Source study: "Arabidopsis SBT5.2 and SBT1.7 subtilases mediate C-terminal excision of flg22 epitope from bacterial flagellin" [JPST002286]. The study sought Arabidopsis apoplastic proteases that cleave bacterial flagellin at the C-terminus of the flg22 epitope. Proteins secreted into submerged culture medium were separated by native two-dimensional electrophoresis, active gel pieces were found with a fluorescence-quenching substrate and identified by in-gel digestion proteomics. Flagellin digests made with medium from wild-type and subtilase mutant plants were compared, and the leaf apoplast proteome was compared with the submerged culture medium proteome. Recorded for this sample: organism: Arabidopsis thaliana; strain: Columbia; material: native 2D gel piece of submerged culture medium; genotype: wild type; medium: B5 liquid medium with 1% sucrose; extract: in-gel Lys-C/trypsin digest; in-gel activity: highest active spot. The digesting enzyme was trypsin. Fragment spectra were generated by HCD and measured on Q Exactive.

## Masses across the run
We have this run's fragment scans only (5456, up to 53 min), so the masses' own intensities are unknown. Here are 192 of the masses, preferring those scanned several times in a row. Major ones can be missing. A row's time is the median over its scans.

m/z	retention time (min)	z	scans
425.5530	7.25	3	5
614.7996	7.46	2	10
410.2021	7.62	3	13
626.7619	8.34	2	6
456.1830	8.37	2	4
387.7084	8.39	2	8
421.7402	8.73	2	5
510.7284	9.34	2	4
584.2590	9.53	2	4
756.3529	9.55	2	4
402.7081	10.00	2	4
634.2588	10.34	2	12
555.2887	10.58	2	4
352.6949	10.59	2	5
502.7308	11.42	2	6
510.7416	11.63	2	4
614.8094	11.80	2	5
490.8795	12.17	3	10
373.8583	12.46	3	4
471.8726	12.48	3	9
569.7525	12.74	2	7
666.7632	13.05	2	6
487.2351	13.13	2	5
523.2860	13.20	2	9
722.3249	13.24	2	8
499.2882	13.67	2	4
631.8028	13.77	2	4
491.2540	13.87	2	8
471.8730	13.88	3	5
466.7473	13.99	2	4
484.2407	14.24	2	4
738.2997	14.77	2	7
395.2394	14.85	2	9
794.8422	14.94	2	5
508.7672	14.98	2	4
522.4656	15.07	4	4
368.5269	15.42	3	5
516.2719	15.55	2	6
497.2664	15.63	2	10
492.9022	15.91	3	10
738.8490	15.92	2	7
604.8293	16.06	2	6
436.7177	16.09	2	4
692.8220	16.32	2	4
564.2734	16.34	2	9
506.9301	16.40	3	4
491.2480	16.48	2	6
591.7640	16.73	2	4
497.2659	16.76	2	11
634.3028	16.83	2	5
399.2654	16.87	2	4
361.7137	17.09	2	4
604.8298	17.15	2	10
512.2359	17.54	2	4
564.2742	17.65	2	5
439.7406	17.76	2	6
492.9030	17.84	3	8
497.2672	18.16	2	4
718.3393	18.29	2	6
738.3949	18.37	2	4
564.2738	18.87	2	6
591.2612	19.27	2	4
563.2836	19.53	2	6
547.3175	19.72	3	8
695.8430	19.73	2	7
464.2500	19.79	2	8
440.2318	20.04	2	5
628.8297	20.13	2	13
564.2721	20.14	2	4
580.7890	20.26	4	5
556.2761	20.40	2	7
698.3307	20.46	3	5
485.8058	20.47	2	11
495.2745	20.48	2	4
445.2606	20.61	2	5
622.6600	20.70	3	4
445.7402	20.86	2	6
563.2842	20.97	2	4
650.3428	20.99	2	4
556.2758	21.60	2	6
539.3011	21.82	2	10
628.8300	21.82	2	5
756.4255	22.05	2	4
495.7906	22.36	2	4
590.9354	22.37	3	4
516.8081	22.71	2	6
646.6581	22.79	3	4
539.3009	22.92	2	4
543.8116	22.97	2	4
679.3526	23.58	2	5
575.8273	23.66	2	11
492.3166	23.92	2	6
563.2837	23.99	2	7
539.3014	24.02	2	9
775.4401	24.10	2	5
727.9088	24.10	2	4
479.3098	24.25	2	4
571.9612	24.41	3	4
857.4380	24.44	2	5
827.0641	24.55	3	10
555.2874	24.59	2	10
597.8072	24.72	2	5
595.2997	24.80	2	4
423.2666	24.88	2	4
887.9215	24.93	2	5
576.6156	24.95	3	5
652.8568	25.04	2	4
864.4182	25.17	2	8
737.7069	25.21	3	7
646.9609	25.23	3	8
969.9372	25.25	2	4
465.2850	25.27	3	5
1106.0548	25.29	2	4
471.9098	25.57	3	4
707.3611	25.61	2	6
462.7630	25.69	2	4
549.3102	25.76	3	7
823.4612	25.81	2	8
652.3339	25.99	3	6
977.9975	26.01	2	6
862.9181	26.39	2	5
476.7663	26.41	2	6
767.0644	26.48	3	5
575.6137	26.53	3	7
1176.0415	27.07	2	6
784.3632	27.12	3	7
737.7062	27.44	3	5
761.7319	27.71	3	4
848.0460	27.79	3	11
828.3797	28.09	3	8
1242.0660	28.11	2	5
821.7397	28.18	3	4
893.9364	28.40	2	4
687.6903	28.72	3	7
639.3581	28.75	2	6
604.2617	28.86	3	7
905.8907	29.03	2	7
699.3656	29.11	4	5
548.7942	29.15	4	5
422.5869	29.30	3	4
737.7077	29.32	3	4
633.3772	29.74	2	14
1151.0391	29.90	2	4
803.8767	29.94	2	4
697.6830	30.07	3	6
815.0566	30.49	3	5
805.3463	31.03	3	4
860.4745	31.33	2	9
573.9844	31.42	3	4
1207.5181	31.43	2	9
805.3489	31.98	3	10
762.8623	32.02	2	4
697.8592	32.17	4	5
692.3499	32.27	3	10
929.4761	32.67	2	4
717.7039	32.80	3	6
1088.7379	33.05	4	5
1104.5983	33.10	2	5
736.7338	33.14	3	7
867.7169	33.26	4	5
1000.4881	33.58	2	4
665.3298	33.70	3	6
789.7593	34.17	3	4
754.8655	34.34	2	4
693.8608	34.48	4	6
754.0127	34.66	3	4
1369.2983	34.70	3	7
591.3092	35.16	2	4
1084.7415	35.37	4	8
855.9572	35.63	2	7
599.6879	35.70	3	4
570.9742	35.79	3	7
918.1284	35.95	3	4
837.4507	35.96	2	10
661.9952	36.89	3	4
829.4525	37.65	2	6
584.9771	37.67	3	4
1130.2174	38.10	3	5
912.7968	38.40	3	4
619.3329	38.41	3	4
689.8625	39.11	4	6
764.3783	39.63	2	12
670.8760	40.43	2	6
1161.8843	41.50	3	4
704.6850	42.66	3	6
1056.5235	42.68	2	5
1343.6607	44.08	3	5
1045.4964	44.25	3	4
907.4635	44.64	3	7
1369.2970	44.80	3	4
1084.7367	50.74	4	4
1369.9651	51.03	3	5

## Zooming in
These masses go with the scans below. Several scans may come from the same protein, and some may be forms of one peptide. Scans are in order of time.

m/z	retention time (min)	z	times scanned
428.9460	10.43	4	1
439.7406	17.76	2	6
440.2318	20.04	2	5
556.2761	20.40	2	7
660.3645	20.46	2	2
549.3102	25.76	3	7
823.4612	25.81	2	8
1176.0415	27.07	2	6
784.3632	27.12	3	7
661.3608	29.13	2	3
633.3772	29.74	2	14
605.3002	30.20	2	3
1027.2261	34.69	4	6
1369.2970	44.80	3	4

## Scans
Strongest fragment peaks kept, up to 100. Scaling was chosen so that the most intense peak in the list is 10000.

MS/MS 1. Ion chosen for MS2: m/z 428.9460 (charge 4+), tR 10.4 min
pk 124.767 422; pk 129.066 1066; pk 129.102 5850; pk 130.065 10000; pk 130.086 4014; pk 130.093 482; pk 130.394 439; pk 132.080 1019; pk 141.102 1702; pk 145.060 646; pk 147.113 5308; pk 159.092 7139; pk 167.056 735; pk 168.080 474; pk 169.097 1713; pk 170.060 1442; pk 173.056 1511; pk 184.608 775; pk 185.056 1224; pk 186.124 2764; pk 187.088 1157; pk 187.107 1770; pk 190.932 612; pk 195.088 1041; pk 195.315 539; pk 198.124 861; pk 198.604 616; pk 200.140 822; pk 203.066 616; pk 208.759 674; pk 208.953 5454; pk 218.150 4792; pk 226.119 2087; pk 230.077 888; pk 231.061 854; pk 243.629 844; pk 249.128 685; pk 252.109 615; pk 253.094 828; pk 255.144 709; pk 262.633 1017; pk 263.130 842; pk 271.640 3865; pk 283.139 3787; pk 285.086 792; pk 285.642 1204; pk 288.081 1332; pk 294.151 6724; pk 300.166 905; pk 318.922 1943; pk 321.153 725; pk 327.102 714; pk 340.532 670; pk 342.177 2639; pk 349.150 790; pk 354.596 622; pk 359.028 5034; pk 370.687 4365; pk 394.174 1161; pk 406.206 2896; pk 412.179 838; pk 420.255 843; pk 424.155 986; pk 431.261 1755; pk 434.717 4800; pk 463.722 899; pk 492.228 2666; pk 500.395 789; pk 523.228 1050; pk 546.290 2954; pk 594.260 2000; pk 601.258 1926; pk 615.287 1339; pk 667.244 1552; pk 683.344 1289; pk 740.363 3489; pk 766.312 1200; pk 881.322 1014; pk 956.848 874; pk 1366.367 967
Best hit: GGKQWDDGADHDNVAK 90%
Source protein: Jacalin-related lectin 10 (JAL10, Q8GWI7, Arabidopsis thaliana)
Peak assignments: [(129.102, "y1-H2O"), (130.086, "y1-NH3"), (147.113, "y1"), (159.092, "imm W"), (200.140, "y2-H2O"), (218.150, "y2"), (226.119, "b3-NH3"), (288.081, "int(DDG)"), (342.177, "y6++"), (394.174, "b7++"), (431.261, "y4"), (463.722, "y9++"), (546.290, "y5"), (683.344, "y6")]

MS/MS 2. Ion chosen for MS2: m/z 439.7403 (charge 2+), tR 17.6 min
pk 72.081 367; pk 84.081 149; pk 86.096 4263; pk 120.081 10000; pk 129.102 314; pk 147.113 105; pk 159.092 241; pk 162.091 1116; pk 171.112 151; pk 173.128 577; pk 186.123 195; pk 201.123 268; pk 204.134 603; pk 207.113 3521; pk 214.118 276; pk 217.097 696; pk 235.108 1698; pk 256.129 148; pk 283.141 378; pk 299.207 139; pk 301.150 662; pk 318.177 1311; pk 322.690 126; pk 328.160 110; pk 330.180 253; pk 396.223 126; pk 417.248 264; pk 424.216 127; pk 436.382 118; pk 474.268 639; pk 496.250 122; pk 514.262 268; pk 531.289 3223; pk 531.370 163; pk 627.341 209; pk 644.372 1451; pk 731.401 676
Best hit: FSLGGVNGK 99%
Source protein: Jacalin-related lectin 10 (JAL10, Q8GWI7, Arabidopsis thaliana) (or a close relative)
Peak assignments: [(72.081, "imm V"), (84.081, "imm K-NH3"), (86.096, "imm L/I"), (120.081, "imm F"), (129.102, "y1-H2O"), (147.113, "y1"), (171.112, "int(LG)"), (173.128, "int(SL-CO)"), (186.123, "y2-H2O"), (201.123, "int(SL)"), (204.134, "y2"), (207.113, "a2"), (214.118, "int(VN)"), (217.097, "b2-H2O"), (235.108, "b2"), (301.150, "y3-NH3"), (318.177, "y3"), (322.690, "y7++"), (328.160, "int(GGVN)"), (330.180, "b3-H2O"), (417.248, "y4"), (474.268, "y5"), (514.262, "y6-NH3"), (531.289, "y6"), (627.341, "y7-NH3"), (644.372, "y7"), (731.401, "y8")]

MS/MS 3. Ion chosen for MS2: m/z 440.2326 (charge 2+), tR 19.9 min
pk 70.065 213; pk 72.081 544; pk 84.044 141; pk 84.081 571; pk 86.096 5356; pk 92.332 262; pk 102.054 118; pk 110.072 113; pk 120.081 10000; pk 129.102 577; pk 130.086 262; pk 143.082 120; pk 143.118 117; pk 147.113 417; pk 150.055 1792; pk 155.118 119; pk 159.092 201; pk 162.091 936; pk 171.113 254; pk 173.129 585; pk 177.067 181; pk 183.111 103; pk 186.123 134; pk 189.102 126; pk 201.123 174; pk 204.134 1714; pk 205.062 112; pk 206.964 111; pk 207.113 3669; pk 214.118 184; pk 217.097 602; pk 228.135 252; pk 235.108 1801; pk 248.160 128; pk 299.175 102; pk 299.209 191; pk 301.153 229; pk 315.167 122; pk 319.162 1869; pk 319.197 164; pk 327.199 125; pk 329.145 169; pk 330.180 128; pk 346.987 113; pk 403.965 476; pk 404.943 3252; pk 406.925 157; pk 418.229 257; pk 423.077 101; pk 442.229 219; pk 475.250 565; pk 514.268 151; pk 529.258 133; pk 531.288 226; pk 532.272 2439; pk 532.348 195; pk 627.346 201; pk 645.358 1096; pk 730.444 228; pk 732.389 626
Against scan 2, this peptide measures about 0.98 Da heavier. The peaks in common include that scan's b2, y1 and y2. Moved by the same mass: scan 2's y3 to 319.162, y4 to 418.229, y5 to 475.250, y6 to 532.272, y7 to 645.358.
Best hit: FSLGGVN[Deamidated]GK 99%
Source protein: Jacalin-related lectin 10 (JAL10, Q8GWI7, Arabidopsis thaliana) (or a close relative)
Peak assignments: [(72.081, "imm V"), (84.081, "imm K-NH3"), (86.096, "imm L/I"), (120.081, "imm F"), (129.102, "y1-H2O"), (130.086, "y1-NH3"), (143.118, "int(LG-CO)"), (147.113, "y1"), (171.113, "int(LG)"), (173.129, "int(SL-CO)"), (183.111, "int(SL-H2O)"), (186.123, "y2-H2O"), (201.123, "int(SL)"), (204.134, "y2"), (207.113, "a2"), (214.118, "int(GGV)"), (217.097, "b2-H2O"), (228.135, "int(LGG)"), (235.108, "b2"), (301.153, "y3-H2O"), (315.167, "int(SLGG)"), (319.162, "y3"), (329.145, "int(GGVN[Deamidated])"), (330.180, "b3-H2O"), (418.229, "y4"), (475.250, "y5"), (532.272, "y6"), (645.358, "y7"), (732.389, "y8")]

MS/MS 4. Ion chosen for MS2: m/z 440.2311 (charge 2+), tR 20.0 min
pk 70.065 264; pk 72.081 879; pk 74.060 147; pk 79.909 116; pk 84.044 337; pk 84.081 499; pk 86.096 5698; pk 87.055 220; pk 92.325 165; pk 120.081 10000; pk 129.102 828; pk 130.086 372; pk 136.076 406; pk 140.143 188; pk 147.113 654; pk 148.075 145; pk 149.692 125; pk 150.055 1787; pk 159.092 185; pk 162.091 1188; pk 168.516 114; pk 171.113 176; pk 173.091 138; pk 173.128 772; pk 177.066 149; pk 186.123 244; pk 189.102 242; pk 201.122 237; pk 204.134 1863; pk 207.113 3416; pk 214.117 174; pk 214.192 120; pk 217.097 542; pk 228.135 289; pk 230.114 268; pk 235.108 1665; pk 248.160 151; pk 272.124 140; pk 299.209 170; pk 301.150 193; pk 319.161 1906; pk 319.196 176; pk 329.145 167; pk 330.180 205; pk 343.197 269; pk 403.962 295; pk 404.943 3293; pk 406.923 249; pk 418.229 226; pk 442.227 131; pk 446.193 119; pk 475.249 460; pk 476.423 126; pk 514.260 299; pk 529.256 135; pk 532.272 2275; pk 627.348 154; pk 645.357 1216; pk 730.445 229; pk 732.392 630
Same precursor as scan 3 and at about the same time. The peaks in common include that scan's y1, y2, y3, y4, y5, y6, y7 and y8.
Best hit: FSLGGVN[Deamidated]GK 99%
Source protein: Jacalin-related lectin 10 (JAL10, Q8GWI7, Arabidopsis thaliana) (or a close relative)
Peak assignments: [(72.081, "imm V"), (84.081, "imm K-NH3"), (86.096, "imm L/I"), (120.081, "imm F"), (129.102, "y1-H2O"), (130.086, "y1-NH3"), (147.113, "y1"), (171.113, "int(LG)"), (173.128, "int(SL-CO)"), (186.123, "y2-H2O"), (201.122, "int(SL)"), (204.134, "y2"), (207.113, "a2"), (214.117, "int(GGV)"), (217.097, "b2-H2O"), (228.135, "int(LGG)"), (235.108, "b2"), (272.124, "int(GVN[Deamidated])"), (301.150, "y3-H2O"), (319.161, "y3"), (329.145, "int(GGVN[Deamidated])"), (330.180, "b3-H2O"), (418.229, "y4"), (475.249, "y5"), (532.272, "y6"), (645.357, "y7"), (732.392, "y8")]

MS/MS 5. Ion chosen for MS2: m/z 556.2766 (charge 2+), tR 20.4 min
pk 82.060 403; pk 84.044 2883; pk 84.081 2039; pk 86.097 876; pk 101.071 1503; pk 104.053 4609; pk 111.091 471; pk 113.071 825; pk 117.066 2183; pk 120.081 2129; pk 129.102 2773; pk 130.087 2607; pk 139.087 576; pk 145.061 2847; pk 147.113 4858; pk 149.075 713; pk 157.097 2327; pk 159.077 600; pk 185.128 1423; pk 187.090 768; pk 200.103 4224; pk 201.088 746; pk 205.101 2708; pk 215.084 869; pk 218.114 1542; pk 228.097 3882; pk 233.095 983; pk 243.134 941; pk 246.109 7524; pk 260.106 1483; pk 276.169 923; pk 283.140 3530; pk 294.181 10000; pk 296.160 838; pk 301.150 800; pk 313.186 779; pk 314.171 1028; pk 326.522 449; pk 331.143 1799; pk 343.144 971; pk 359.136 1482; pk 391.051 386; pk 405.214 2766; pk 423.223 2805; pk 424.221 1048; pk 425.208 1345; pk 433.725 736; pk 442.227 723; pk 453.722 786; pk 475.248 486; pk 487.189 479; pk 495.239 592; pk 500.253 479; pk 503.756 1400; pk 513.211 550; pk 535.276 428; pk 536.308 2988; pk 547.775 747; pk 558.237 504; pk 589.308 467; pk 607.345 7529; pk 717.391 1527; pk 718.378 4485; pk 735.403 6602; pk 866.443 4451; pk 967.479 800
Best hit: SGTMQALEFK 99%
Source protein: Jacalin-related lectin 10 (JAL10, Q8GWI7, Arabidopsis thaliana)
Peak assignments: [(84.044, "imm E-H2O"), (84.081, "imm K-NH3"), (86.097, "imm L/I"), (101.071, "imm Q"), (104.053, "imm M"), (117.066, "a2"), (120.081, "imm F"), (129.102, "y1-H2O"), (130.087, "y1-NH3"), (145.061, "b2"), (147.113, "y1"), (159.077, "int(GT)"), (185.128, "int(AL)"), (200.103, "int(QA)"), (205.101, "int(TM-CO)"), (215.084, "int(TM-H2O)"), (218.114, "a3"), (228.097, "b3-H2O"), (233.095, "int(TM)"), (243.134, "int(LE)"), (246.109, "b3"), (260.106, "int(MQ)"), (276.169, "y2-H2O"), (294.181, "y2"), (296.160, "int(ALE-H2O)"), (313.186, "int(QAL)"), (314.171, "int(ALE)"), (331.143, "int(MQA)"), (359.136, "b4-H2O"), (405.214, "y3-H2O"), (423.223, "y3"), (425.208, "y7-NH3++"), (433.725, "y7++"), (442.227, "int(QALE)"), (475.248, "y8-H2O++"), (503.756, "y9-H2O++"), (536.308, "y4"), (558.237, "b6-H2O"), (607.345, "y5"), (717.391, "y6-H2O"), (718.378, "y6-NH3"), (735.403, "y6"), (866.443, "y7")]

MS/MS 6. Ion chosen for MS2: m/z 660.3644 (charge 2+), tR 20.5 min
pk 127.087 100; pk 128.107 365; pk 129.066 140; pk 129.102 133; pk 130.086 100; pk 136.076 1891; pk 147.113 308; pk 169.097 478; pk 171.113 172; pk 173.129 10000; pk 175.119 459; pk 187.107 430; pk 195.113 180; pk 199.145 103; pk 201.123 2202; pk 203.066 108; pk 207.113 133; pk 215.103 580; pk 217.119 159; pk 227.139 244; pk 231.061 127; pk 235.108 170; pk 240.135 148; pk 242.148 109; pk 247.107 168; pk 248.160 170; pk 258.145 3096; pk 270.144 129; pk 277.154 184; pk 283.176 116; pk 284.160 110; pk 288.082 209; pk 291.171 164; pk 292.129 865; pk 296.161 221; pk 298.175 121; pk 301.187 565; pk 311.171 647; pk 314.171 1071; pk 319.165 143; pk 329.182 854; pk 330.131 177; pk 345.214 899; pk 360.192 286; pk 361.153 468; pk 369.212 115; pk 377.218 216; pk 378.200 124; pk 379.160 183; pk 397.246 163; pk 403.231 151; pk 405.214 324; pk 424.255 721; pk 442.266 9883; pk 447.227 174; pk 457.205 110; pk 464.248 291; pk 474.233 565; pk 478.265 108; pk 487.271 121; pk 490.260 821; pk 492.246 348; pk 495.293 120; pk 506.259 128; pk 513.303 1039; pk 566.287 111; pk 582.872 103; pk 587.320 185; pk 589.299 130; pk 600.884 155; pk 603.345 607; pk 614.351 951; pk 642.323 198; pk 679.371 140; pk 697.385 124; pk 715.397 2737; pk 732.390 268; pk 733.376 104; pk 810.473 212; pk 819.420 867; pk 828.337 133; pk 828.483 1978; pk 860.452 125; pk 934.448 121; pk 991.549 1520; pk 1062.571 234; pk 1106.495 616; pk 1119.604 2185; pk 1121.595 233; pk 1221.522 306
Best hit: SIGAYLTTAPPTK 99%
Source protein: Jacalin-related lectin 10 (JAL10, Q8GWI7, Arabidopsis thaliana)
Peak assignments: [(129.066, "int(GA)"), (129.102, "y1-H2O"), (130.086, "y1-NH3"), (136.076, "imm Y"), (147.113, "y1"), (169.097, "int(AP)"), (171.113, "int(IG)"), (173.129, "a2"), (195.113, "int(PP)"), (201.123, "b2"), (207.113, "int(AY-CO)"), (235.108, "int(AY)"), (240.135, "b3-H2O"), (242.148, "int(IGA)"), (248.160, "y2"), (258.145, "b3"), (270.144, "int(TAP)"), (277.154, "int(YL)"), (292.129, "int(GAY)"), (296.161, "int(PPT)"), (301.187, "a4"), (311.171, "b4-H2O"), (329.182, "b4"), (345.214, "y3"), (360.192, "int(YLT-H2O)"), (378.200, "int(YLT)"), (405.214, "int(IGAY)"), (424.255, "y4-H2O"), (442.266, "y4"), (464.248, "a5"), (474.233, "b5-H2O"), (487.271, "y9-H2O++"), (492.246, "b5"), (495.293, "y5-H2O"), (513.303, "y5"), (587.320, "b6-H2O"), (614.351, "y6"), (697.385, "y7-H2O"), (715.397, "y7"), (810.473, "y8-H2O"), (828.483, "y8"), (860.452, "b9-H2O"), (991.549, "y9"), (1119.604, "y11")]

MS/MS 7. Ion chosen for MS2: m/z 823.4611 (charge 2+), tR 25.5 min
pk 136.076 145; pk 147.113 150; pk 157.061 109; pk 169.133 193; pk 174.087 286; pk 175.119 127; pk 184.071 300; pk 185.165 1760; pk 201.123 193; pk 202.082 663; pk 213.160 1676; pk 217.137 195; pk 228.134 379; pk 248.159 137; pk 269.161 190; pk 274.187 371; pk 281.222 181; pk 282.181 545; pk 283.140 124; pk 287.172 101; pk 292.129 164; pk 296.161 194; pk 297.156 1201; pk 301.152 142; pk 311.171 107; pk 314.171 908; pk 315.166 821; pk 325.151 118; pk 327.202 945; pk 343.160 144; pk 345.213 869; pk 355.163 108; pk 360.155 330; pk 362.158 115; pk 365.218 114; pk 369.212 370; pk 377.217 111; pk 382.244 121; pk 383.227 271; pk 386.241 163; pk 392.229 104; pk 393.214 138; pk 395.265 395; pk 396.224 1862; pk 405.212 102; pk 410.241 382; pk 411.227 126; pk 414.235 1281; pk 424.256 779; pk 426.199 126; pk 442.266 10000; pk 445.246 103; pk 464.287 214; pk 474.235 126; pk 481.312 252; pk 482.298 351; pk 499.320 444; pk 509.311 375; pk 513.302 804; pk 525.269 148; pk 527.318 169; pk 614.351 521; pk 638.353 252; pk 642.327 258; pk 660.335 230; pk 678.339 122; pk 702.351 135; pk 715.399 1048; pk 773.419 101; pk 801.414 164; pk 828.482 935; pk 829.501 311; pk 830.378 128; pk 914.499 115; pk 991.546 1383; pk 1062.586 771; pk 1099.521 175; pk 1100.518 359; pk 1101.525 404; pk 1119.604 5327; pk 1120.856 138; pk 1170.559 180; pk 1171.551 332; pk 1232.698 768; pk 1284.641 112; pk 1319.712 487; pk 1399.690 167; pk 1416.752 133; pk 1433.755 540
Compared with scan 6, the neutral mass is about 326.19 Da heavier. Recurring here: scan 6's y3, y4, y5, y6, y7, y8, y9 and y11. Moved by the same mass: scan 6's b2 to 527.318 (b5 here).
Best hit: VLNSIGAYLTTAPPTK 99%
Source protein: Jacalin-related lectin 10 (JAL10, Q8GWI7, Arabidopsis thaliana)
Peak assignments: [(136.076, "imm Y"), (147.113, "y1"), (174.087, "int(NS-CO)"), (184.071, "int(NS-H2O)"), (185.165, "a2"), (201.123, "int(SI)"), (202.082, "int(NS)"), (213.160, "b2"), (228.134, "int(LN)"), (248.159, "y2"), (292.129, "int(GAY)"), (296.161, "int(PPT)"), (297.156, "int(LNS-H2O)"), (315.166, "int(LNS)"), (327.202, "b3"), (345.213, "y3"), (386.241, "a4"), (396.224, "b4-H2O"), (405.212, "int(IGAY)"), (414.235, "b4"), (424.256, "y4-H2O"), (442.266, "y4"), (499.320, "a5"), (509.311, "b5-H2O"), (513.302, "y5"), (527.318, "b5"), (614.351, "y6"), (638.353, "b7-NH3"), (715.399, "y7"), (801.414, "b8-NH3"), (828.482, "y8"), (914.499, "b9-NH3"), (991.546, "y9"), (1062.586, "y10"), (1119.604, "y11"), (1232.698, "y12"), (1319.712, "y13"), (1433.755, "y14")]

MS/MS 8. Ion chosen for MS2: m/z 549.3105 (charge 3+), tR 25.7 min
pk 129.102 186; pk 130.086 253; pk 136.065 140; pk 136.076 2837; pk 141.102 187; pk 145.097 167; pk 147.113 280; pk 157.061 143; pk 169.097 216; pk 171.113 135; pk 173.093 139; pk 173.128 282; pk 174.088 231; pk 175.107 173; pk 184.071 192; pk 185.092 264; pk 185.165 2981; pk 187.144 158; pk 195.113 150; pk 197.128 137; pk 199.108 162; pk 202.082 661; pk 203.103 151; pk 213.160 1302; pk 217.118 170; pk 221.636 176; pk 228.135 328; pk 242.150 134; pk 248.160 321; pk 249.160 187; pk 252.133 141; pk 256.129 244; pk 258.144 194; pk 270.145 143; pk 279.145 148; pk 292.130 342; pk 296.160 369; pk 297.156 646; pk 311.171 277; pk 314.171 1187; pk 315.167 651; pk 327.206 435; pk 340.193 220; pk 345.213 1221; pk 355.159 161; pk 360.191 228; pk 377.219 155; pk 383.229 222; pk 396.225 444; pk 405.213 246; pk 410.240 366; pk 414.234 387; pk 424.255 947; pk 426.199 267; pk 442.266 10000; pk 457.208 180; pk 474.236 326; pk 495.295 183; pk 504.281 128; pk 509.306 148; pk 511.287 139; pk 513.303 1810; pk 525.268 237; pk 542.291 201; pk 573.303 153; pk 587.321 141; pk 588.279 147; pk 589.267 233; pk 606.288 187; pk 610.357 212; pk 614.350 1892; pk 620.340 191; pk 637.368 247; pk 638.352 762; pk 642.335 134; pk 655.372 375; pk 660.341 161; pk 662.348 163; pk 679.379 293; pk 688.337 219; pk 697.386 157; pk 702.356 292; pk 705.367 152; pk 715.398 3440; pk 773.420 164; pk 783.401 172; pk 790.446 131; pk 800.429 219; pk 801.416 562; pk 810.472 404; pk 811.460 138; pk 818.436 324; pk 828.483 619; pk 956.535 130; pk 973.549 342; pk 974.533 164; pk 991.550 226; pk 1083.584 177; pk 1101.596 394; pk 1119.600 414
Same neutral mass as scan 7, at another charge and at about the same time. The peaks in common include scan 7's y3, y4, y5, y6, y7, y8, y9 and y11.
Best hit: VLNSIGAYLTTAPPTK 99%
Source protein: Jacalin-related lectin 10 (JAL10, Q8GWI7, Arabidopsis thaliana)
Peak assignments: [(129.102, "y1-H2O"), (130.086, "y1-NH3"), (136.076, "imm Y"), (141.102, "int(AP-CO)"), (145.097, "int(TA-CO)"), (147.113, "y1"), (169.097, "int(AP)"), (171.113, "int(IG)"), (173.093, "int(TA)"), (174.088, "int(NS-CO)"), (175.107, "int(TT-CO)"), (184.071, "int(NS-H2O)"), (185.092, "int(TT-H2O)"), (185.165, "a2"), (195.113, "int(PP)"), (199.108, "int(PT)"), (202.082, "int(NS)"), (203.103, "int(TT)"), (213.160, "b2"), (221.636, "y4++"), (228.135, "int(LN)"), (242.150, "int(IGA)"), (248.160, "y2"), (252.133, "int(TAP-H2O)"), (258.144, "int(SIG)"), (270.145, "int(TAP)"), (292.130, "int(GAY)"), (296.160, "int(PPT)"), (297.156, "int(LNS-H2O)"), (315.167, "int(LNS)"), (327.206, "b3"), (345.213, "y3"), (396.225, "b4-H2O"), (405.213, "int(IGAY)"), (414.234, "b4"), (424.255, "y4-H2O"), (442.266, "y4"), (495.295, "y5-H2O"), (509.306, "b5-H2O"), (513.303, "y5"), (614.350, "y6"), (637.368, "b7-H2O"), (638.352, "b7-NH3"), (655.372, "b7"), (697.386, "y7-H2O"), (715.398, "y7"), (790.446, "a8"), (800.429, "b8-H2O"), (801.416, "b8-NH3"), (810.472, "y8-H2O"), (811.460, "y8-NH3"), (818.436, "b8"), (828.483, "y8"), (991.550, "y9"), (1101.596, "y11-H2O"), (1119.600, "y11")]

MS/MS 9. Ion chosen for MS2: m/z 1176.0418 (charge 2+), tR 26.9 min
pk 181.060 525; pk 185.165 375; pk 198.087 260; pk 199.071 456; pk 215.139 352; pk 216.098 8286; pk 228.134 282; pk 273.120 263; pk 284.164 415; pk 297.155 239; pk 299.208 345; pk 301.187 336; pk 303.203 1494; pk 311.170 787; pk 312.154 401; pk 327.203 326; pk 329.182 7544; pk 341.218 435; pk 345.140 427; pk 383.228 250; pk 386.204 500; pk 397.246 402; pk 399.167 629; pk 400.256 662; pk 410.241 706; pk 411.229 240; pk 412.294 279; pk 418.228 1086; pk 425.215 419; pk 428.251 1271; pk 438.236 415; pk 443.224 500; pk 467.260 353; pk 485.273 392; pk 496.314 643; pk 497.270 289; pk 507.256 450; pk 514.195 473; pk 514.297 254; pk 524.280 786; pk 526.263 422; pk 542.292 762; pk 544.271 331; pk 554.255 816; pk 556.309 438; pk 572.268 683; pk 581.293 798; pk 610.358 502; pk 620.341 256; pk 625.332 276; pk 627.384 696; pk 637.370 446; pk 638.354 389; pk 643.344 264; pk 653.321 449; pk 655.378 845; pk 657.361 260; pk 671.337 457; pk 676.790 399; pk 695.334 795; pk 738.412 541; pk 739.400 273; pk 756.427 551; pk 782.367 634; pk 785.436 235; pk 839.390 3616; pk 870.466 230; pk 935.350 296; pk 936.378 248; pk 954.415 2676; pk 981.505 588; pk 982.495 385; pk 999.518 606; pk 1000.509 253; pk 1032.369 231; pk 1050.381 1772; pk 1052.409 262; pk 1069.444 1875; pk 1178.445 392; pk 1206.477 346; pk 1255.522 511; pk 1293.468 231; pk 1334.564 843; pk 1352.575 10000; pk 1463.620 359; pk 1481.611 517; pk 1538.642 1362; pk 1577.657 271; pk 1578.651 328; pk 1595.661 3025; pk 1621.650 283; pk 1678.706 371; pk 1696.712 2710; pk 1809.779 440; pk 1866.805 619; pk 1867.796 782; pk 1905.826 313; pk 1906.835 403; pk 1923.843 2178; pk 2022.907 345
Best hit: SQLVGGLTGGEPWDDGSNYDGVK 99%
Source protein: Jacalin-related lectin 10 (JAL10, Q8GWI7, Arabidopsis thaliana)
Peak assignments: [(198.087, "b2-H2O"), (199.071, "b2-NH3"), (215.139, "int(LT)"), (216.098, "b2"), (228.134, "int(GGL)"), (301.187, "a3"), (303.203, "y3"), (311.170, "b3-H2O"), (312.154, "b3-NH3"), (327.203, "int(LVGG)"), (329.182, "b3"), (341.218, "int(QLV)"), (345.140, "int(TGGE)"), (399.167, "int(PWD)"), (400.256, "a4"), (410.241, "b4-H2O"), (411.229, "b4-NH3"), (418.228, "y4"), (428.251, "b4"), (467.260, "b5-H2O"), (485.273, "b5"), (514.195, "int(PWDD)"), (514.297, "a6"), (524.280, "b6-H2O"), (542.292, "b6"), (581.293, "y5"), (627.384, "a7"), (637.370, "b7-H2O"), (638.354, "b7-NH3"), (655.378, "b7"), (676.790, "y12++"), (695.334, "y6"), (738.412, "b8-H2O"), (739.400, "b8-NH3"), (756.427, "b8"), (782.367, "y7"), (839.390, "y8"), (870.466, "b10"), (954.415, "y9"), (981.505, "b11-H2O"), (982.495, "b11-NH3"), (999.518, "b11"), (1052.409, "y10-NH3"), (1069.444, "y10"), (1255.522, "y11"), (1334.564, "y12-H2O"), (1352.575, "y12"), (1463.620, "y13-H2O"), (1481.611, "y13"), (1538.642, "y14"), (1577.657, "y15-H2O"), (1578.651, "y15-NH3"), (1595.661, "y15"), (1678.706, "y16-H2O"), (1696.712, "y16"), (1809.779, "y17"), (1866.805, "y18"), (1867.796, "y18 13C"), (1905.826, "y19-H2O"), (1906.835, "y19-H2O 13C"), (1923.843, "y19"), (2022.907, "y20")]

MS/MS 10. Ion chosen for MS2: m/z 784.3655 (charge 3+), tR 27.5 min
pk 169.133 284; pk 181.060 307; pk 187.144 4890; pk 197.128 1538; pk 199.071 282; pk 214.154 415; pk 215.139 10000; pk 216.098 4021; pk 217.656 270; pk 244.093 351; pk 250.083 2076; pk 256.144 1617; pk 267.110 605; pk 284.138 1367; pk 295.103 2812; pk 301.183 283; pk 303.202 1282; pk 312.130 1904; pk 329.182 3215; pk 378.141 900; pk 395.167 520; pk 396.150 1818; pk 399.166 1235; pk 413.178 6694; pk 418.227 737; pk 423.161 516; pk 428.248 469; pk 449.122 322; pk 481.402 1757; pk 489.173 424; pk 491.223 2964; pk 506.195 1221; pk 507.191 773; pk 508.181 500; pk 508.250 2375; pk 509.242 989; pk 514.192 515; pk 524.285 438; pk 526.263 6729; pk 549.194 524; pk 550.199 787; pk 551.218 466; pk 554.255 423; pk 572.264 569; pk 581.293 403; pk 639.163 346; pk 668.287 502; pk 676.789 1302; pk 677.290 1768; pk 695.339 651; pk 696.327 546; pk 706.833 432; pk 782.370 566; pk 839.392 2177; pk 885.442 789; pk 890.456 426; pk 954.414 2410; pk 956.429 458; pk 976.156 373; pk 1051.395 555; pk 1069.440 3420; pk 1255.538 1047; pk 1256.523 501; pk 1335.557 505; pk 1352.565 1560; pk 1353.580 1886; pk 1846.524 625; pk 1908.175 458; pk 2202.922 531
The same neutral mass as scan 9, at another charge. The peaks in common include that scan's y6, y7, y8, y9, y10, y11, y12 and y12++.
Best hit: SQLVGGLTGGEPWDDGSNYDGVK 99%
Source protein: Jacalin-related lectin 10 (JAL10, Q8GWI7, Arabidopsis thaliana)
Peak assignments: [(199.071, "b2-NH3"), (216.098, "b2"), (244.093, "int(GGE)"), (301.183, "a3"), (303.202, "y3"), (329.182, "b3"), (399.166, "int(PWD)"), (418.227, "y4"), (428.248, "b4"), (514.192, "int(PWDD)"), (524.285, "b6-H2O"), (581.293, "y5"), (668.287, "y12-NH3++"), (676.789, "y12++"), (677.290, "y12++ 13C"), (695.339, "y6"), (782.370, "y7"), (839.392, "y8"), (954.414, "y9"), (1069.440, "y10"), (1255.538, "y11"), (1335.557, "y12-NH3"), (1352.565, "y12"), (1353.580, "y12 13C")]

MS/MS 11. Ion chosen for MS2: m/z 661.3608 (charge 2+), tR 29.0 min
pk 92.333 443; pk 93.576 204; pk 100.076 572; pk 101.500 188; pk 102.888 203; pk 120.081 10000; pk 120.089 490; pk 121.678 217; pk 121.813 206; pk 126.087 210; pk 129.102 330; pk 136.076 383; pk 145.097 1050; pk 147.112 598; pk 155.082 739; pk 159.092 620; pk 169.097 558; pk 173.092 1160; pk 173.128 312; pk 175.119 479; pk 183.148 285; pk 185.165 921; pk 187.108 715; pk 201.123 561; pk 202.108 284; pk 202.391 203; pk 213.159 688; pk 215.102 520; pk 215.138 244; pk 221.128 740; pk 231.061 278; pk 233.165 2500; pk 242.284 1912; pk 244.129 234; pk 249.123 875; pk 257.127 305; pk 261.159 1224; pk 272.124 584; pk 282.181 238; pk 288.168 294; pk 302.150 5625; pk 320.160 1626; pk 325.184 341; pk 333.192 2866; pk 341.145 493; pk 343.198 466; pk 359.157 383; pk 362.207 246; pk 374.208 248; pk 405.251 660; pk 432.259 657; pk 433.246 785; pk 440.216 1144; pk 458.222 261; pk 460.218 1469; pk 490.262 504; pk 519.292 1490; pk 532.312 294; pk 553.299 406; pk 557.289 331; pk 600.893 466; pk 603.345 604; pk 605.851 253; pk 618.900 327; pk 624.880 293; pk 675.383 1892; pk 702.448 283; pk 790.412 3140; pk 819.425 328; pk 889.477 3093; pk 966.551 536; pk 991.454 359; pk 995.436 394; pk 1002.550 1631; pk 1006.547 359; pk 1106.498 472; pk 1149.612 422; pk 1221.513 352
Best hit: ATFLVDGVSVWK 99%
Source protein: hypothetical protein (At1g21090, A0A7G2DWB4, Arabidopsis thaliana)
Peak assignments: [(120.081, "imm F"), (129.102, "y1-H2O"), (145.097, "a2"), (147.112, "y1"), (155.082, "b2-H2O"), (159.092, "imm W"), (169.097, "int(VS-H2O)"), (173.092, "b2"), (185.165, "int(LV-CO)"), (187.108, "int(VS)"), (213.159, "int(LV)"), (215.102, "int(VD)"), (221.128, "int(TF-CO)"), (233.165, "int(FL-CO)"), (244.129, "int(GVS)"), (249.123, "int(TF)"), (261.159, "int(FL)"), (272.124, "int(VDG)"), (302.150, "b3-H2O"), (320.160, "b3"), (333.192, "y2"), (343.198, "int(GVSV)"), (359.157, "int(DGVS)"), (362.207, "int(TFL)"), (405.251, "a4"), (432.259, "y3"), (433.246, "b4"), (519.292, "y4"), (532.312, "b5"), (675.383, "y6"), (790.412, "y7"), (889.477, "y8"), (1002.550, "y9")]

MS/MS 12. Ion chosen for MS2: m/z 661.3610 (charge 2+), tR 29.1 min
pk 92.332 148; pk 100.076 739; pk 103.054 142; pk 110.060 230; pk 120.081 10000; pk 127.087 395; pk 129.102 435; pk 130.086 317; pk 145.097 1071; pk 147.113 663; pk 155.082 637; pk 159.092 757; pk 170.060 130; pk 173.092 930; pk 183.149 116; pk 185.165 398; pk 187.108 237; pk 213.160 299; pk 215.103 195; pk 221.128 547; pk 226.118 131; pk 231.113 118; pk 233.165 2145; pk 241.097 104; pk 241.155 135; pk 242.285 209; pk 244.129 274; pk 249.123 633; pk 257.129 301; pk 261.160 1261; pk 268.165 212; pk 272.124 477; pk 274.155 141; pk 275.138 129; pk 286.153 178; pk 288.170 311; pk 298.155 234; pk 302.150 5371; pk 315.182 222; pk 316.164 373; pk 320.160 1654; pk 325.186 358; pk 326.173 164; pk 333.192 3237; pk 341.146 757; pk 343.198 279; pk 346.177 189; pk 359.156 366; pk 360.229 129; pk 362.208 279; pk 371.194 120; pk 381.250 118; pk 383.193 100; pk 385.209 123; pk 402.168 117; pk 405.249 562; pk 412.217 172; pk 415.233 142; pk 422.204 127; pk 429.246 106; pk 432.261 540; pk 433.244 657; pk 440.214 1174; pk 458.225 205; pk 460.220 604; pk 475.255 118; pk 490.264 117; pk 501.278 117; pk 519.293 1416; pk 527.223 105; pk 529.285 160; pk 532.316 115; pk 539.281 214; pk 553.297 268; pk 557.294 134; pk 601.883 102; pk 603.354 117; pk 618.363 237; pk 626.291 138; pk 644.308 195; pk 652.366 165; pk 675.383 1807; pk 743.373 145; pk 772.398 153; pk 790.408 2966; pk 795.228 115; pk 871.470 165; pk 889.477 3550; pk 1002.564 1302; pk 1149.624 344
Same precursor as scan 11 and at about the same time. Recurring here: scan 11's y1, y2, y3, y4, y6, y7, y8 and y9.
Best hit: ATFLVDGVSVWK 99%
Source protein: hypothetical protein (At1g21090, A0A7G2DWB4, Arabidopsis thaliana)
Peak assignments: [(120.081, "imm F"), (129.102, "y1-H2O"), (130.086, "y1-NH3"), (145.097, "a2"), (147.113, "y1"), (155.082, "b2-H2O"), (159.092, "imm W"), (173.092, "b2"), (185.165, "int(LV-CO)"), (187.108, "int(VS)"), (213.160, "int(LV)"), (215.103, "int(VD)"), (221.128, "int(TF-CO)"), (226.118, "int(GVS-H2O)"), (231.113, "int(TF-H2O)"), (233.165, "int(FL-CO)"), (244.129, "int(GVS)"), (249.123, "int(TF)"), (261.160, "int(FL)"), (272.124, "int(VDG)"), (286.153, "int(VW)"), (302.150, "b3-H2O"), (315.182, "y2-H2O"), (316.164, "y2-NH3"), (320.160, "b3"), (333.192, "y2"), (343.198, "int(GVSV)"), (359.156, "int(DGVS)"), (360.229, "int(FLV)"), (362.208, "int(TFL)"), (371.194, "int(VDGV)"), (385.209, "int(LVDG)"), (405.249, "a4"), (415.233, "b4-H2O"), (432.261, "y3"), (433.244, "b4"), (475.255, "int(FLVD)"), (501.278, "y4-H2O"), (519.293, "y4"), (532.316, "b5"), (618.363, "y5"), (675.383, "y6"), (772.398, "y7-H2O"), (790.408, "y7"), (871.470, "y8-H2O"), (889.477, "y8"), (1002.564, "y9"), (1149.624, "y10")]

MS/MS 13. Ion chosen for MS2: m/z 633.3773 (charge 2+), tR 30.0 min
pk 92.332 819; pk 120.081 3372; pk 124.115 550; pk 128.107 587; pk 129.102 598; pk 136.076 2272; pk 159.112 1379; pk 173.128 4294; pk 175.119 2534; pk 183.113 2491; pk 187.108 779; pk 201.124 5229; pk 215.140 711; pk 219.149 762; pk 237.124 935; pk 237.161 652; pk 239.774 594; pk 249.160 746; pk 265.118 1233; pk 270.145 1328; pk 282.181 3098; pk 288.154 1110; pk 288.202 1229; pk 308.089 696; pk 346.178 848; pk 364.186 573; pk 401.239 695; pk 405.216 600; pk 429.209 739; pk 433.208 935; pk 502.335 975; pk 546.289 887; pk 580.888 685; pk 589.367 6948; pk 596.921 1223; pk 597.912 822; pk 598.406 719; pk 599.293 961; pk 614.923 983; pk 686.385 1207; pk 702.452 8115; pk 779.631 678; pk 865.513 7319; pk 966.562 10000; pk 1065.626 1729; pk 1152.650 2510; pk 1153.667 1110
Best hit: ISVTYISTLIR 99%
Source protein: Jacalin-related lectin 10 (JAL10, Q8GWI7, Arabidopsis thaliana)
Peak assignments: [(136.076, "imm Y"), (159.112, "int(SV-CO)"), (173.128, "a2"), (175.119, "y1"), (183.113, "b2-H2O"), (187.108, "int(SV)"), (201.124, "b2"), (215.140, "int(TL)"), (237.124, "int(TY-CO)"), (265.118, "int(TY)"), (270.145, "int(SVT-H2O)"), (282.181, "b3-H2O"), (288.154, "int(SVT)"), (288.202, "y2"), (346.178, "int(VTY-H2O)"), (364.186, "int(VTY)"), (401.239, "b4"), (502.335, "y4"), (546.289, "b5-H2O"), (589.367, "y5"), (702.452, "y6"), (865.513, "y7"), (966.562, "y8"), (1065.626, "y9"), (1152.650, "y10")]

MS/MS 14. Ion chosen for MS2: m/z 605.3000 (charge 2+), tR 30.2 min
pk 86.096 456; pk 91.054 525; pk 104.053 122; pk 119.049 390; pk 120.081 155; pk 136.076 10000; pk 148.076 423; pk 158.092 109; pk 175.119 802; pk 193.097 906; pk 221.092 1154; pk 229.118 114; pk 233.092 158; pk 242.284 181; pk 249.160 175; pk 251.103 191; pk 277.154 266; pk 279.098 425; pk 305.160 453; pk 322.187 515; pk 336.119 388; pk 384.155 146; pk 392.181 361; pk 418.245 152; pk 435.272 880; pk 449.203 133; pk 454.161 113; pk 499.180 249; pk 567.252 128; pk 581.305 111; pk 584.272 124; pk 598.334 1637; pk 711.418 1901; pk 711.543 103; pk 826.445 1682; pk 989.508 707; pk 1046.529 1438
Best hit: YGYDLYIFR 99%
Source protein: hypothetical protein (At1g21090, A0A7G2DWB4, Arabidopsis thaliana)
Peak assignments: [(86.096, "imm L/I"), (120.081, "imm F"), (136.076, "imm Y"), (158.092, "y1-NH3"), (175.119, "y1"), (193.097, "a2"), (221.092, "b2"), (229.118, "int(DL)"), (249.160, "int(LY-CO)"), (251.103, "int(YD-CO)"), (277.154, "int(LY)"), (279.098, "int(YD)"), (305.160, "y2-NH3"), (322.187, "y2"), (336.119, "int(GYD)"), (384.155, "b3"), (392.181, "int(YDL)"), (418.245, "y3-NH3"), (435.272, "y3"), (449.203, "int(GYDL)"), (499.180, "b4"), (581.305, "y4-NH3"), (598.334, "y4"), (711.418, "y5"), (826.445, "y6"), (989.508, "y7"), (1046.529, "y8")]

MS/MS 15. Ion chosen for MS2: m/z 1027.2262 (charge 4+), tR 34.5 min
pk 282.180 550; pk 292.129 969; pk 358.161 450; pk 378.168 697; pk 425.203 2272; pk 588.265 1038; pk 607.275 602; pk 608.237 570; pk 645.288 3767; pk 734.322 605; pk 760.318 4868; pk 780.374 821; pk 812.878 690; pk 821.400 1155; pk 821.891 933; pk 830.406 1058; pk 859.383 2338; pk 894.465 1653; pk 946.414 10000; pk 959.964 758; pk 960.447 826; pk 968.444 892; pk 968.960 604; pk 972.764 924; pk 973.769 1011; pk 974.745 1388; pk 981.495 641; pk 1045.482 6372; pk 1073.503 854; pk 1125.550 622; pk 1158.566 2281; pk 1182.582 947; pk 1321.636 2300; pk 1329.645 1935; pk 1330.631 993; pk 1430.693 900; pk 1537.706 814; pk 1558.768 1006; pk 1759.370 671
Best hit: TIDASIHGVSGSGFTQTFEIDYQNSEYIVSVDGYYDK 99%
Source protein: Jacalin-related lectin 10 (JAL10, Q8GWI7, Arabidopsis thaliana)
Peak assignments: [(292.129, "int(YQ)"), (358.161, "int(EID)"), (378.168, "int(TFE)"), (425.203, "y3"), (588.265, "y4"), (645.288, "y5"), (760.318, "y6"), (821.400, "b17-H2O++"), (821.891, "b17-NH3++"), (830.406, "b17++"), (859.383, "y7"), (894.465, "b9"), (946.414, "y8"), (981.495, "b10"), (1045.482, "y9"), (1073.503, "b21-H2O++"), (1125.550, "b12"), (1158.566, "y10"), (1182.582, "b13"), (1321.636, "y11"), (1329.645, "b14"), (1430.693, "b15"), (1537.706, "y13"), (1558.768, "b16")]

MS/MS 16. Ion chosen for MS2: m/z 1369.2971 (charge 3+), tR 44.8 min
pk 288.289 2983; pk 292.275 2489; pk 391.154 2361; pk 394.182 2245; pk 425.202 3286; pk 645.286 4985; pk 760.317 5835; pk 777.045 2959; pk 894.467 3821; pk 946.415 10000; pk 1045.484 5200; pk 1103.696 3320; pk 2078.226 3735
Same neutral mass as scan 15, in a different charge state, but 10 min later. The peaks in common include that scan's b9, y3, y5, y6, y8 and y9.
Best hit: TIDASIHGVSGSGFTQTFEIDYQNSEYIVSVDGYYDK 60%
Source protein: Jacalin-related lectin 10 (JAL10, Q8GWI7, Arabidopsis thaliana), if the peptide is right
Peak assignments: [(425.202, "y3"), (645.286, "y5"), (760.317, "y6"), (894.467, "b9"), (946.415, "y8"), (1045.484, "y9")]

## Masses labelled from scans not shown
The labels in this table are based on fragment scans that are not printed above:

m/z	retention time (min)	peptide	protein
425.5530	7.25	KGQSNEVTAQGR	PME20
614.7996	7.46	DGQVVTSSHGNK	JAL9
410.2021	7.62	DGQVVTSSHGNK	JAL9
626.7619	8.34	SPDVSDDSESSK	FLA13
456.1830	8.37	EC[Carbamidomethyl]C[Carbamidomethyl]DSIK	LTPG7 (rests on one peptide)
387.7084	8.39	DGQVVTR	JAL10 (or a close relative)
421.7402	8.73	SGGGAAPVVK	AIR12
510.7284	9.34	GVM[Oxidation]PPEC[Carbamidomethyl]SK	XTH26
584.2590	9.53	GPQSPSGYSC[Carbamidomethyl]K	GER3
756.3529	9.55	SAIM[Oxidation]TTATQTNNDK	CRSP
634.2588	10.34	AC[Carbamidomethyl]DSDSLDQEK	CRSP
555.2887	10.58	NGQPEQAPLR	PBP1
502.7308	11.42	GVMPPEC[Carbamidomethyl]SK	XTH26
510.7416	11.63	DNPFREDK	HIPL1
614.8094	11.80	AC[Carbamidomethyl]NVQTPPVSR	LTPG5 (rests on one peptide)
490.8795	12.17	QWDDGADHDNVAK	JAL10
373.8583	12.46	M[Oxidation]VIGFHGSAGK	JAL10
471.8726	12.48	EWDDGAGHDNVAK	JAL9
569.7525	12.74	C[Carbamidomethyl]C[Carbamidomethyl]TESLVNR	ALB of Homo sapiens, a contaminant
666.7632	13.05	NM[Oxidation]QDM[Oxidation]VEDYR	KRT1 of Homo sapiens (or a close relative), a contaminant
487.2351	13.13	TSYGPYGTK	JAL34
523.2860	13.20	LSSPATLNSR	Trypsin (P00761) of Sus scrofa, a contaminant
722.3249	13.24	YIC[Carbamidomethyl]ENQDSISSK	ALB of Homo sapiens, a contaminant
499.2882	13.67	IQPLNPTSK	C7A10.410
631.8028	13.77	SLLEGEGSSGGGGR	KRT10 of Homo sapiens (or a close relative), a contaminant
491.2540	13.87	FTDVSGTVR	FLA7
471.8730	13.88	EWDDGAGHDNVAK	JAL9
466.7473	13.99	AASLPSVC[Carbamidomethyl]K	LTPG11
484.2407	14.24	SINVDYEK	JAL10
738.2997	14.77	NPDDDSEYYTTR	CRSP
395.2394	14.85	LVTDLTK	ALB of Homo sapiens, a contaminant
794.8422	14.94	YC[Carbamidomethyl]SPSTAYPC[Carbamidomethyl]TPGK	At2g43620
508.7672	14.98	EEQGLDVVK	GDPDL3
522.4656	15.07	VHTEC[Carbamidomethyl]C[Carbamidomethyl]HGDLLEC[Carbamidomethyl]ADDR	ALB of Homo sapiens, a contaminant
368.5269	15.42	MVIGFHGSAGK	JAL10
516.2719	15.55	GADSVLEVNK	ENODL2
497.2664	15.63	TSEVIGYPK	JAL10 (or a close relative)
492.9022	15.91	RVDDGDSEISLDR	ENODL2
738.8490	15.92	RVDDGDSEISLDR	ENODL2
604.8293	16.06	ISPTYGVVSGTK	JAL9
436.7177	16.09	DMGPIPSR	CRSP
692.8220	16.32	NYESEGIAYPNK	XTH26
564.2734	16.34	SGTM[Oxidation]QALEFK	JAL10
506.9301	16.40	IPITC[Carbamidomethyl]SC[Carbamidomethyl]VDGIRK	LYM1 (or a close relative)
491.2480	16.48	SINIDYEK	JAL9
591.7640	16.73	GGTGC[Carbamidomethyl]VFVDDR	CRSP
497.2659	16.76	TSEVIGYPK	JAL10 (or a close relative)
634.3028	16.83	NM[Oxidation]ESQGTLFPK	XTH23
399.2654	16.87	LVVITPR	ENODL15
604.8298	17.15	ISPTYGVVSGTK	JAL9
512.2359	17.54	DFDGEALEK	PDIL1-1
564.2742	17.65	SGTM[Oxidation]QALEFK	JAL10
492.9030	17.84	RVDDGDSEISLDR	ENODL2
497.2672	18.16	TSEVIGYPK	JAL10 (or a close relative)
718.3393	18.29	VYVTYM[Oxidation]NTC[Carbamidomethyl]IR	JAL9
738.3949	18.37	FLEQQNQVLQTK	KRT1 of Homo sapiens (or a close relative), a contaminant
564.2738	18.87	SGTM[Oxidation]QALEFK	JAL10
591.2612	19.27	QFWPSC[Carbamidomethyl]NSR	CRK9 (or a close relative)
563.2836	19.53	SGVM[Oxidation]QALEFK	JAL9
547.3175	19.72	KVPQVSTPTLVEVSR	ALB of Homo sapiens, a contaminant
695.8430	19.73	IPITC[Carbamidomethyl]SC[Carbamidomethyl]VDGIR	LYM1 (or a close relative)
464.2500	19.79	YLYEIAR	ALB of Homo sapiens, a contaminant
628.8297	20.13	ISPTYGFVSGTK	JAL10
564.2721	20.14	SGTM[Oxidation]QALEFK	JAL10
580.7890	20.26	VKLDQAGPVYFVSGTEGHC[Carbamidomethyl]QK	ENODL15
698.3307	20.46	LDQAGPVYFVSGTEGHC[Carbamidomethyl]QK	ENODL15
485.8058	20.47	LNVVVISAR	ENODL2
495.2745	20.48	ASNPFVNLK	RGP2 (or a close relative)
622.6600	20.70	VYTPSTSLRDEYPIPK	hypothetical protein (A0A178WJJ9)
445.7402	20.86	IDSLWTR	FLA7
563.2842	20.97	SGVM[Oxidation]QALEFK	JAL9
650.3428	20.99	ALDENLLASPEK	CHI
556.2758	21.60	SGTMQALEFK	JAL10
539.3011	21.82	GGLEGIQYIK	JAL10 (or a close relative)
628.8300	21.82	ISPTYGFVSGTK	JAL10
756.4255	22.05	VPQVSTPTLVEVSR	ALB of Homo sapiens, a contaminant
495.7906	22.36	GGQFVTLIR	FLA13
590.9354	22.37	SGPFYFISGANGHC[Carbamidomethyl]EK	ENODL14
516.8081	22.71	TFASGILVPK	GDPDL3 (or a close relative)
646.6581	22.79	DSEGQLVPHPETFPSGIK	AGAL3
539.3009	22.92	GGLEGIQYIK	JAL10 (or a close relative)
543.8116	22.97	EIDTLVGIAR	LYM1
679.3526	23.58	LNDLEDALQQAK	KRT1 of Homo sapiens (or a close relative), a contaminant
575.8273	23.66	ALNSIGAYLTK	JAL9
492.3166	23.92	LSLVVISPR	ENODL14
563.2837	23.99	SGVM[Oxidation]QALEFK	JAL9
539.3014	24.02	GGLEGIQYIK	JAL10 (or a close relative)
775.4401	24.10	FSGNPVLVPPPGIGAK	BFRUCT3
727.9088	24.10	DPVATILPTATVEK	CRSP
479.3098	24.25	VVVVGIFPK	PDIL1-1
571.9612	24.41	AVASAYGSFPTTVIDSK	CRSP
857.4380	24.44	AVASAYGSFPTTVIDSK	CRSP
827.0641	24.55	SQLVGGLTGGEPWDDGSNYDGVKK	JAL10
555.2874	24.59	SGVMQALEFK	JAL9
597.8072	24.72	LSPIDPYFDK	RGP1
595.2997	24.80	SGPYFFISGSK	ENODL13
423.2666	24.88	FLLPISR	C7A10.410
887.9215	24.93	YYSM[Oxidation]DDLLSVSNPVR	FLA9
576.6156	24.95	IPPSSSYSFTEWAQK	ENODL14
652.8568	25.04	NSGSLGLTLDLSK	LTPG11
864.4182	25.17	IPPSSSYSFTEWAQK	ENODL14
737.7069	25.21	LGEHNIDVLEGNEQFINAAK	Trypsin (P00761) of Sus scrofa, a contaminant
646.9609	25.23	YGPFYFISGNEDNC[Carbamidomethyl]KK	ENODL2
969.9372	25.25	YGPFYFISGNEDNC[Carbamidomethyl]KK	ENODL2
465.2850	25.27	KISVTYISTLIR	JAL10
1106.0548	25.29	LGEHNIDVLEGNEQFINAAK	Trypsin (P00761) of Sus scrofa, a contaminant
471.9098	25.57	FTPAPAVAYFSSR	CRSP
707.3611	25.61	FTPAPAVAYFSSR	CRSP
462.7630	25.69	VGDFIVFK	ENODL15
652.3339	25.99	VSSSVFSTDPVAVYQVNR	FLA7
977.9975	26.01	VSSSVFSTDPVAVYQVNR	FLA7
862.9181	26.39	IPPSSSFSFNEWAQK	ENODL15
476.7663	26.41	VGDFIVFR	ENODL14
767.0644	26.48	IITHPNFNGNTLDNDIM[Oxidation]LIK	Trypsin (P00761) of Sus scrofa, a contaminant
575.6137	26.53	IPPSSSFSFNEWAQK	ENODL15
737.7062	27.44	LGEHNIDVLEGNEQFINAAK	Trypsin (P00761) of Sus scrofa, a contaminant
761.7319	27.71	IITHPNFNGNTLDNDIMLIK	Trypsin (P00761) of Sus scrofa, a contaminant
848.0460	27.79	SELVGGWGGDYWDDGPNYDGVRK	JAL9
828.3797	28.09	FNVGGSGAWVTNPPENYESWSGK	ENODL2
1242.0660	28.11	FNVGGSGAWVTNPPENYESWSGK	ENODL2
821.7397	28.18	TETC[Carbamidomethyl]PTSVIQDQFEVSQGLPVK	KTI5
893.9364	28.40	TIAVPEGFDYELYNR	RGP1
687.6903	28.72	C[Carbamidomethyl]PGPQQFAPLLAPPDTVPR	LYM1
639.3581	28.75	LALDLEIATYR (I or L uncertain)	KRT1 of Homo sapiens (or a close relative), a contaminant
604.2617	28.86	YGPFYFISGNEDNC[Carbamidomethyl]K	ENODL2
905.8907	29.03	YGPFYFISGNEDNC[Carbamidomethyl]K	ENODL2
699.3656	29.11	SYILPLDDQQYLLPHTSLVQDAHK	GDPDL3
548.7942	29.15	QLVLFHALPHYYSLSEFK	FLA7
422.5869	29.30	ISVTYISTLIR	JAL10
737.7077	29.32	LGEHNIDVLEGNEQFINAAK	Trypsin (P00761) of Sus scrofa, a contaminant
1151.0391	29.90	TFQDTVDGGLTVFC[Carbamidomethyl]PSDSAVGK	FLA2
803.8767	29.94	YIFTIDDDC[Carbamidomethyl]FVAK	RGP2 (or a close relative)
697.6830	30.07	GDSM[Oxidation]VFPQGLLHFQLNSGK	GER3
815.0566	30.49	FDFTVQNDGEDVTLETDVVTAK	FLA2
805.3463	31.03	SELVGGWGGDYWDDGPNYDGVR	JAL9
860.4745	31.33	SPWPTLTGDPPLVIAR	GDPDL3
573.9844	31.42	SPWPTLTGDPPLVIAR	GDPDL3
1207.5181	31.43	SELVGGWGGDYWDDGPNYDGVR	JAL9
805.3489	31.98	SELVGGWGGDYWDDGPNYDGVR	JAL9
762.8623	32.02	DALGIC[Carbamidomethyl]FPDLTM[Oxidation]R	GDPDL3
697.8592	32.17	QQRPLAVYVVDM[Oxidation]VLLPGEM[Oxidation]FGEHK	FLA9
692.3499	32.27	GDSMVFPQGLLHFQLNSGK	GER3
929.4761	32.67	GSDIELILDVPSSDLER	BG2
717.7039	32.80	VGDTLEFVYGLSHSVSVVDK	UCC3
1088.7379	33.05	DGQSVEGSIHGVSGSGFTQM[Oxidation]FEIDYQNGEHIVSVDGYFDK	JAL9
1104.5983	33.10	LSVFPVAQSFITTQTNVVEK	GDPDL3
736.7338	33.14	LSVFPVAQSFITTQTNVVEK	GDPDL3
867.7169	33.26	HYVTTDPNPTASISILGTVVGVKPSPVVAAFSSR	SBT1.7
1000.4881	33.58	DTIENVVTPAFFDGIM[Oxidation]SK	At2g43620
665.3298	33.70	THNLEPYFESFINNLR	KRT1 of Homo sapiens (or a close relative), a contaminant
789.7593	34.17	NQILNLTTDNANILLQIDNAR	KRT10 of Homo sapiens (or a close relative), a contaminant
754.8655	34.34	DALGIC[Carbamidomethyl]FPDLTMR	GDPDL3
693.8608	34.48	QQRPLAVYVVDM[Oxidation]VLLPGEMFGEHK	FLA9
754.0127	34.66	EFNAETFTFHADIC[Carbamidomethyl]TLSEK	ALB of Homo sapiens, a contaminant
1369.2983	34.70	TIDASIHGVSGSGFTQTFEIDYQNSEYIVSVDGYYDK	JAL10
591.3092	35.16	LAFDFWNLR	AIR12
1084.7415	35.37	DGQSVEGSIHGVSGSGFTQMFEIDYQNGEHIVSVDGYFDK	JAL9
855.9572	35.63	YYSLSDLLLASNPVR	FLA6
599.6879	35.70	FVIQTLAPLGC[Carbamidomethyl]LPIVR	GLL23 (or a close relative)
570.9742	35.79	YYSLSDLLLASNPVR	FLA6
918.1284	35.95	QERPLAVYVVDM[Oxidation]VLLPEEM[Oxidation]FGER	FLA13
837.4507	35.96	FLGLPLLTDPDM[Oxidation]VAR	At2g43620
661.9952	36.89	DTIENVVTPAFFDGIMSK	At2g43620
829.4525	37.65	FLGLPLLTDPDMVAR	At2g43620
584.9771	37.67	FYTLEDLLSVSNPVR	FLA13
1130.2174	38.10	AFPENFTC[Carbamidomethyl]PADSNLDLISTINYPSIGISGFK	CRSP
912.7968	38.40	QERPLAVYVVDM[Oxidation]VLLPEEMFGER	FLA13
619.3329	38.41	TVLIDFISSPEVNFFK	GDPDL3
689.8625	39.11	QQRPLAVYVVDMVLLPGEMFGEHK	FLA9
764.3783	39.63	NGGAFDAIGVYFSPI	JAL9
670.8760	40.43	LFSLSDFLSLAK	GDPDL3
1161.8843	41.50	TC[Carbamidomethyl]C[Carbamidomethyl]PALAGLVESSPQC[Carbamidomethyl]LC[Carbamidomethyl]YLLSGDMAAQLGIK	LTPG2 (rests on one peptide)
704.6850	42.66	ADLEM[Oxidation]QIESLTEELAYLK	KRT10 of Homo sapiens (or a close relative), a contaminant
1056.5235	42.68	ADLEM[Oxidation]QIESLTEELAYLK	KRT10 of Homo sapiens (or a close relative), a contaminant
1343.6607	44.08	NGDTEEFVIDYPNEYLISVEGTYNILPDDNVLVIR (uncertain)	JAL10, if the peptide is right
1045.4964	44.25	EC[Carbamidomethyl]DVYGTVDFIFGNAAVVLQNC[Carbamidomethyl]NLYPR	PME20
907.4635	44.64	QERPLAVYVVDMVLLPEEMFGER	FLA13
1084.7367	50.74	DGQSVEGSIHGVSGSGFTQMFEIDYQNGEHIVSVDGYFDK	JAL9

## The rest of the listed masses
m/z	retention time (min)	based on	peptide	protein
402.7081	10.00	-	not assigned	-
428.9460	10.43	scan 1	GGKQWDDGADHDNVAK	JAL10
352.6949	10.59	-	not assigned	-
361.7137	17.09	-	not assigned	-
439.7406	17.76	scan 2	FSLGGVNGK	JAL10 (or a close relative)
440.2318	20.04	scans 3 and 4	FSLGGVN[Deamidated]GK	JAL10 (or a close relative)
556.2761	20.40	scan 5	SGTMQALEFK	JAL10
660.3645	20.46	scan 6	SIGAYLTTAPPTK	JAL10
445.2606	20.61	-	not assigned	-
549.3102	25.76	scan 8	VLNSIGAYLTTAPPTK	JAL10
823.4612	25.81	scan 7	VLNSIGAYLTTAPPTK	JAL10
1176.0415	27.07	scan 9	SQLVGGLTGGEPWDDGSNYDGVK	JAL10
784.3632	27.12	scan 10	SQLVGGLTGGEPWDDGSNYDGVK	JAL10
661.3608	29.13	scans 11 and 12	ATFLVDGVSVWK	hypothetical protein (A0A7G2DWB4)
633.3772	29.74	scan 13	ISVTYISTLIR	JAL10
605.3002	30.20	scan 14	YGYDLYIFR	hypothetical protein (A0A7G2DWB4)
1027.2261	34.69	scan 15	TIDASIHGVSGSGFTQTFEIDYQNSEYIVSVDGYYDK	JAL10
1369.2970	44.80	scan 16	TIDASIHGVSGSGFTQTFEIDYQNSEYIVSVDGYYDK (uncertain)	JAL10, if the peptide is right
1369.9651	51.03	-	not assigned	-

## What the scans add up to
- Scans 1, 2, 3, 4, 5, 6, 7, 8, 9, 10, 13 and 15: 8 peptides of Jacalin-related lectin 10 (JAL10, Q8GWI7, Arabidopsis thaliana). These scans cover residues 33-48, 71-117, 135-143, 155-193 and 195-205 of its 315 residues. 1 of the peptides could also come from a close relative. Scan 16 may belong here too.
- Scans 11, 12 and 14: 2 peptides of hypothetical protein (At1g21090, A0A7G2DWB4, Arabidopsis thaliana). These scans cover residues 30-41 and 57-65 of its 242 residues.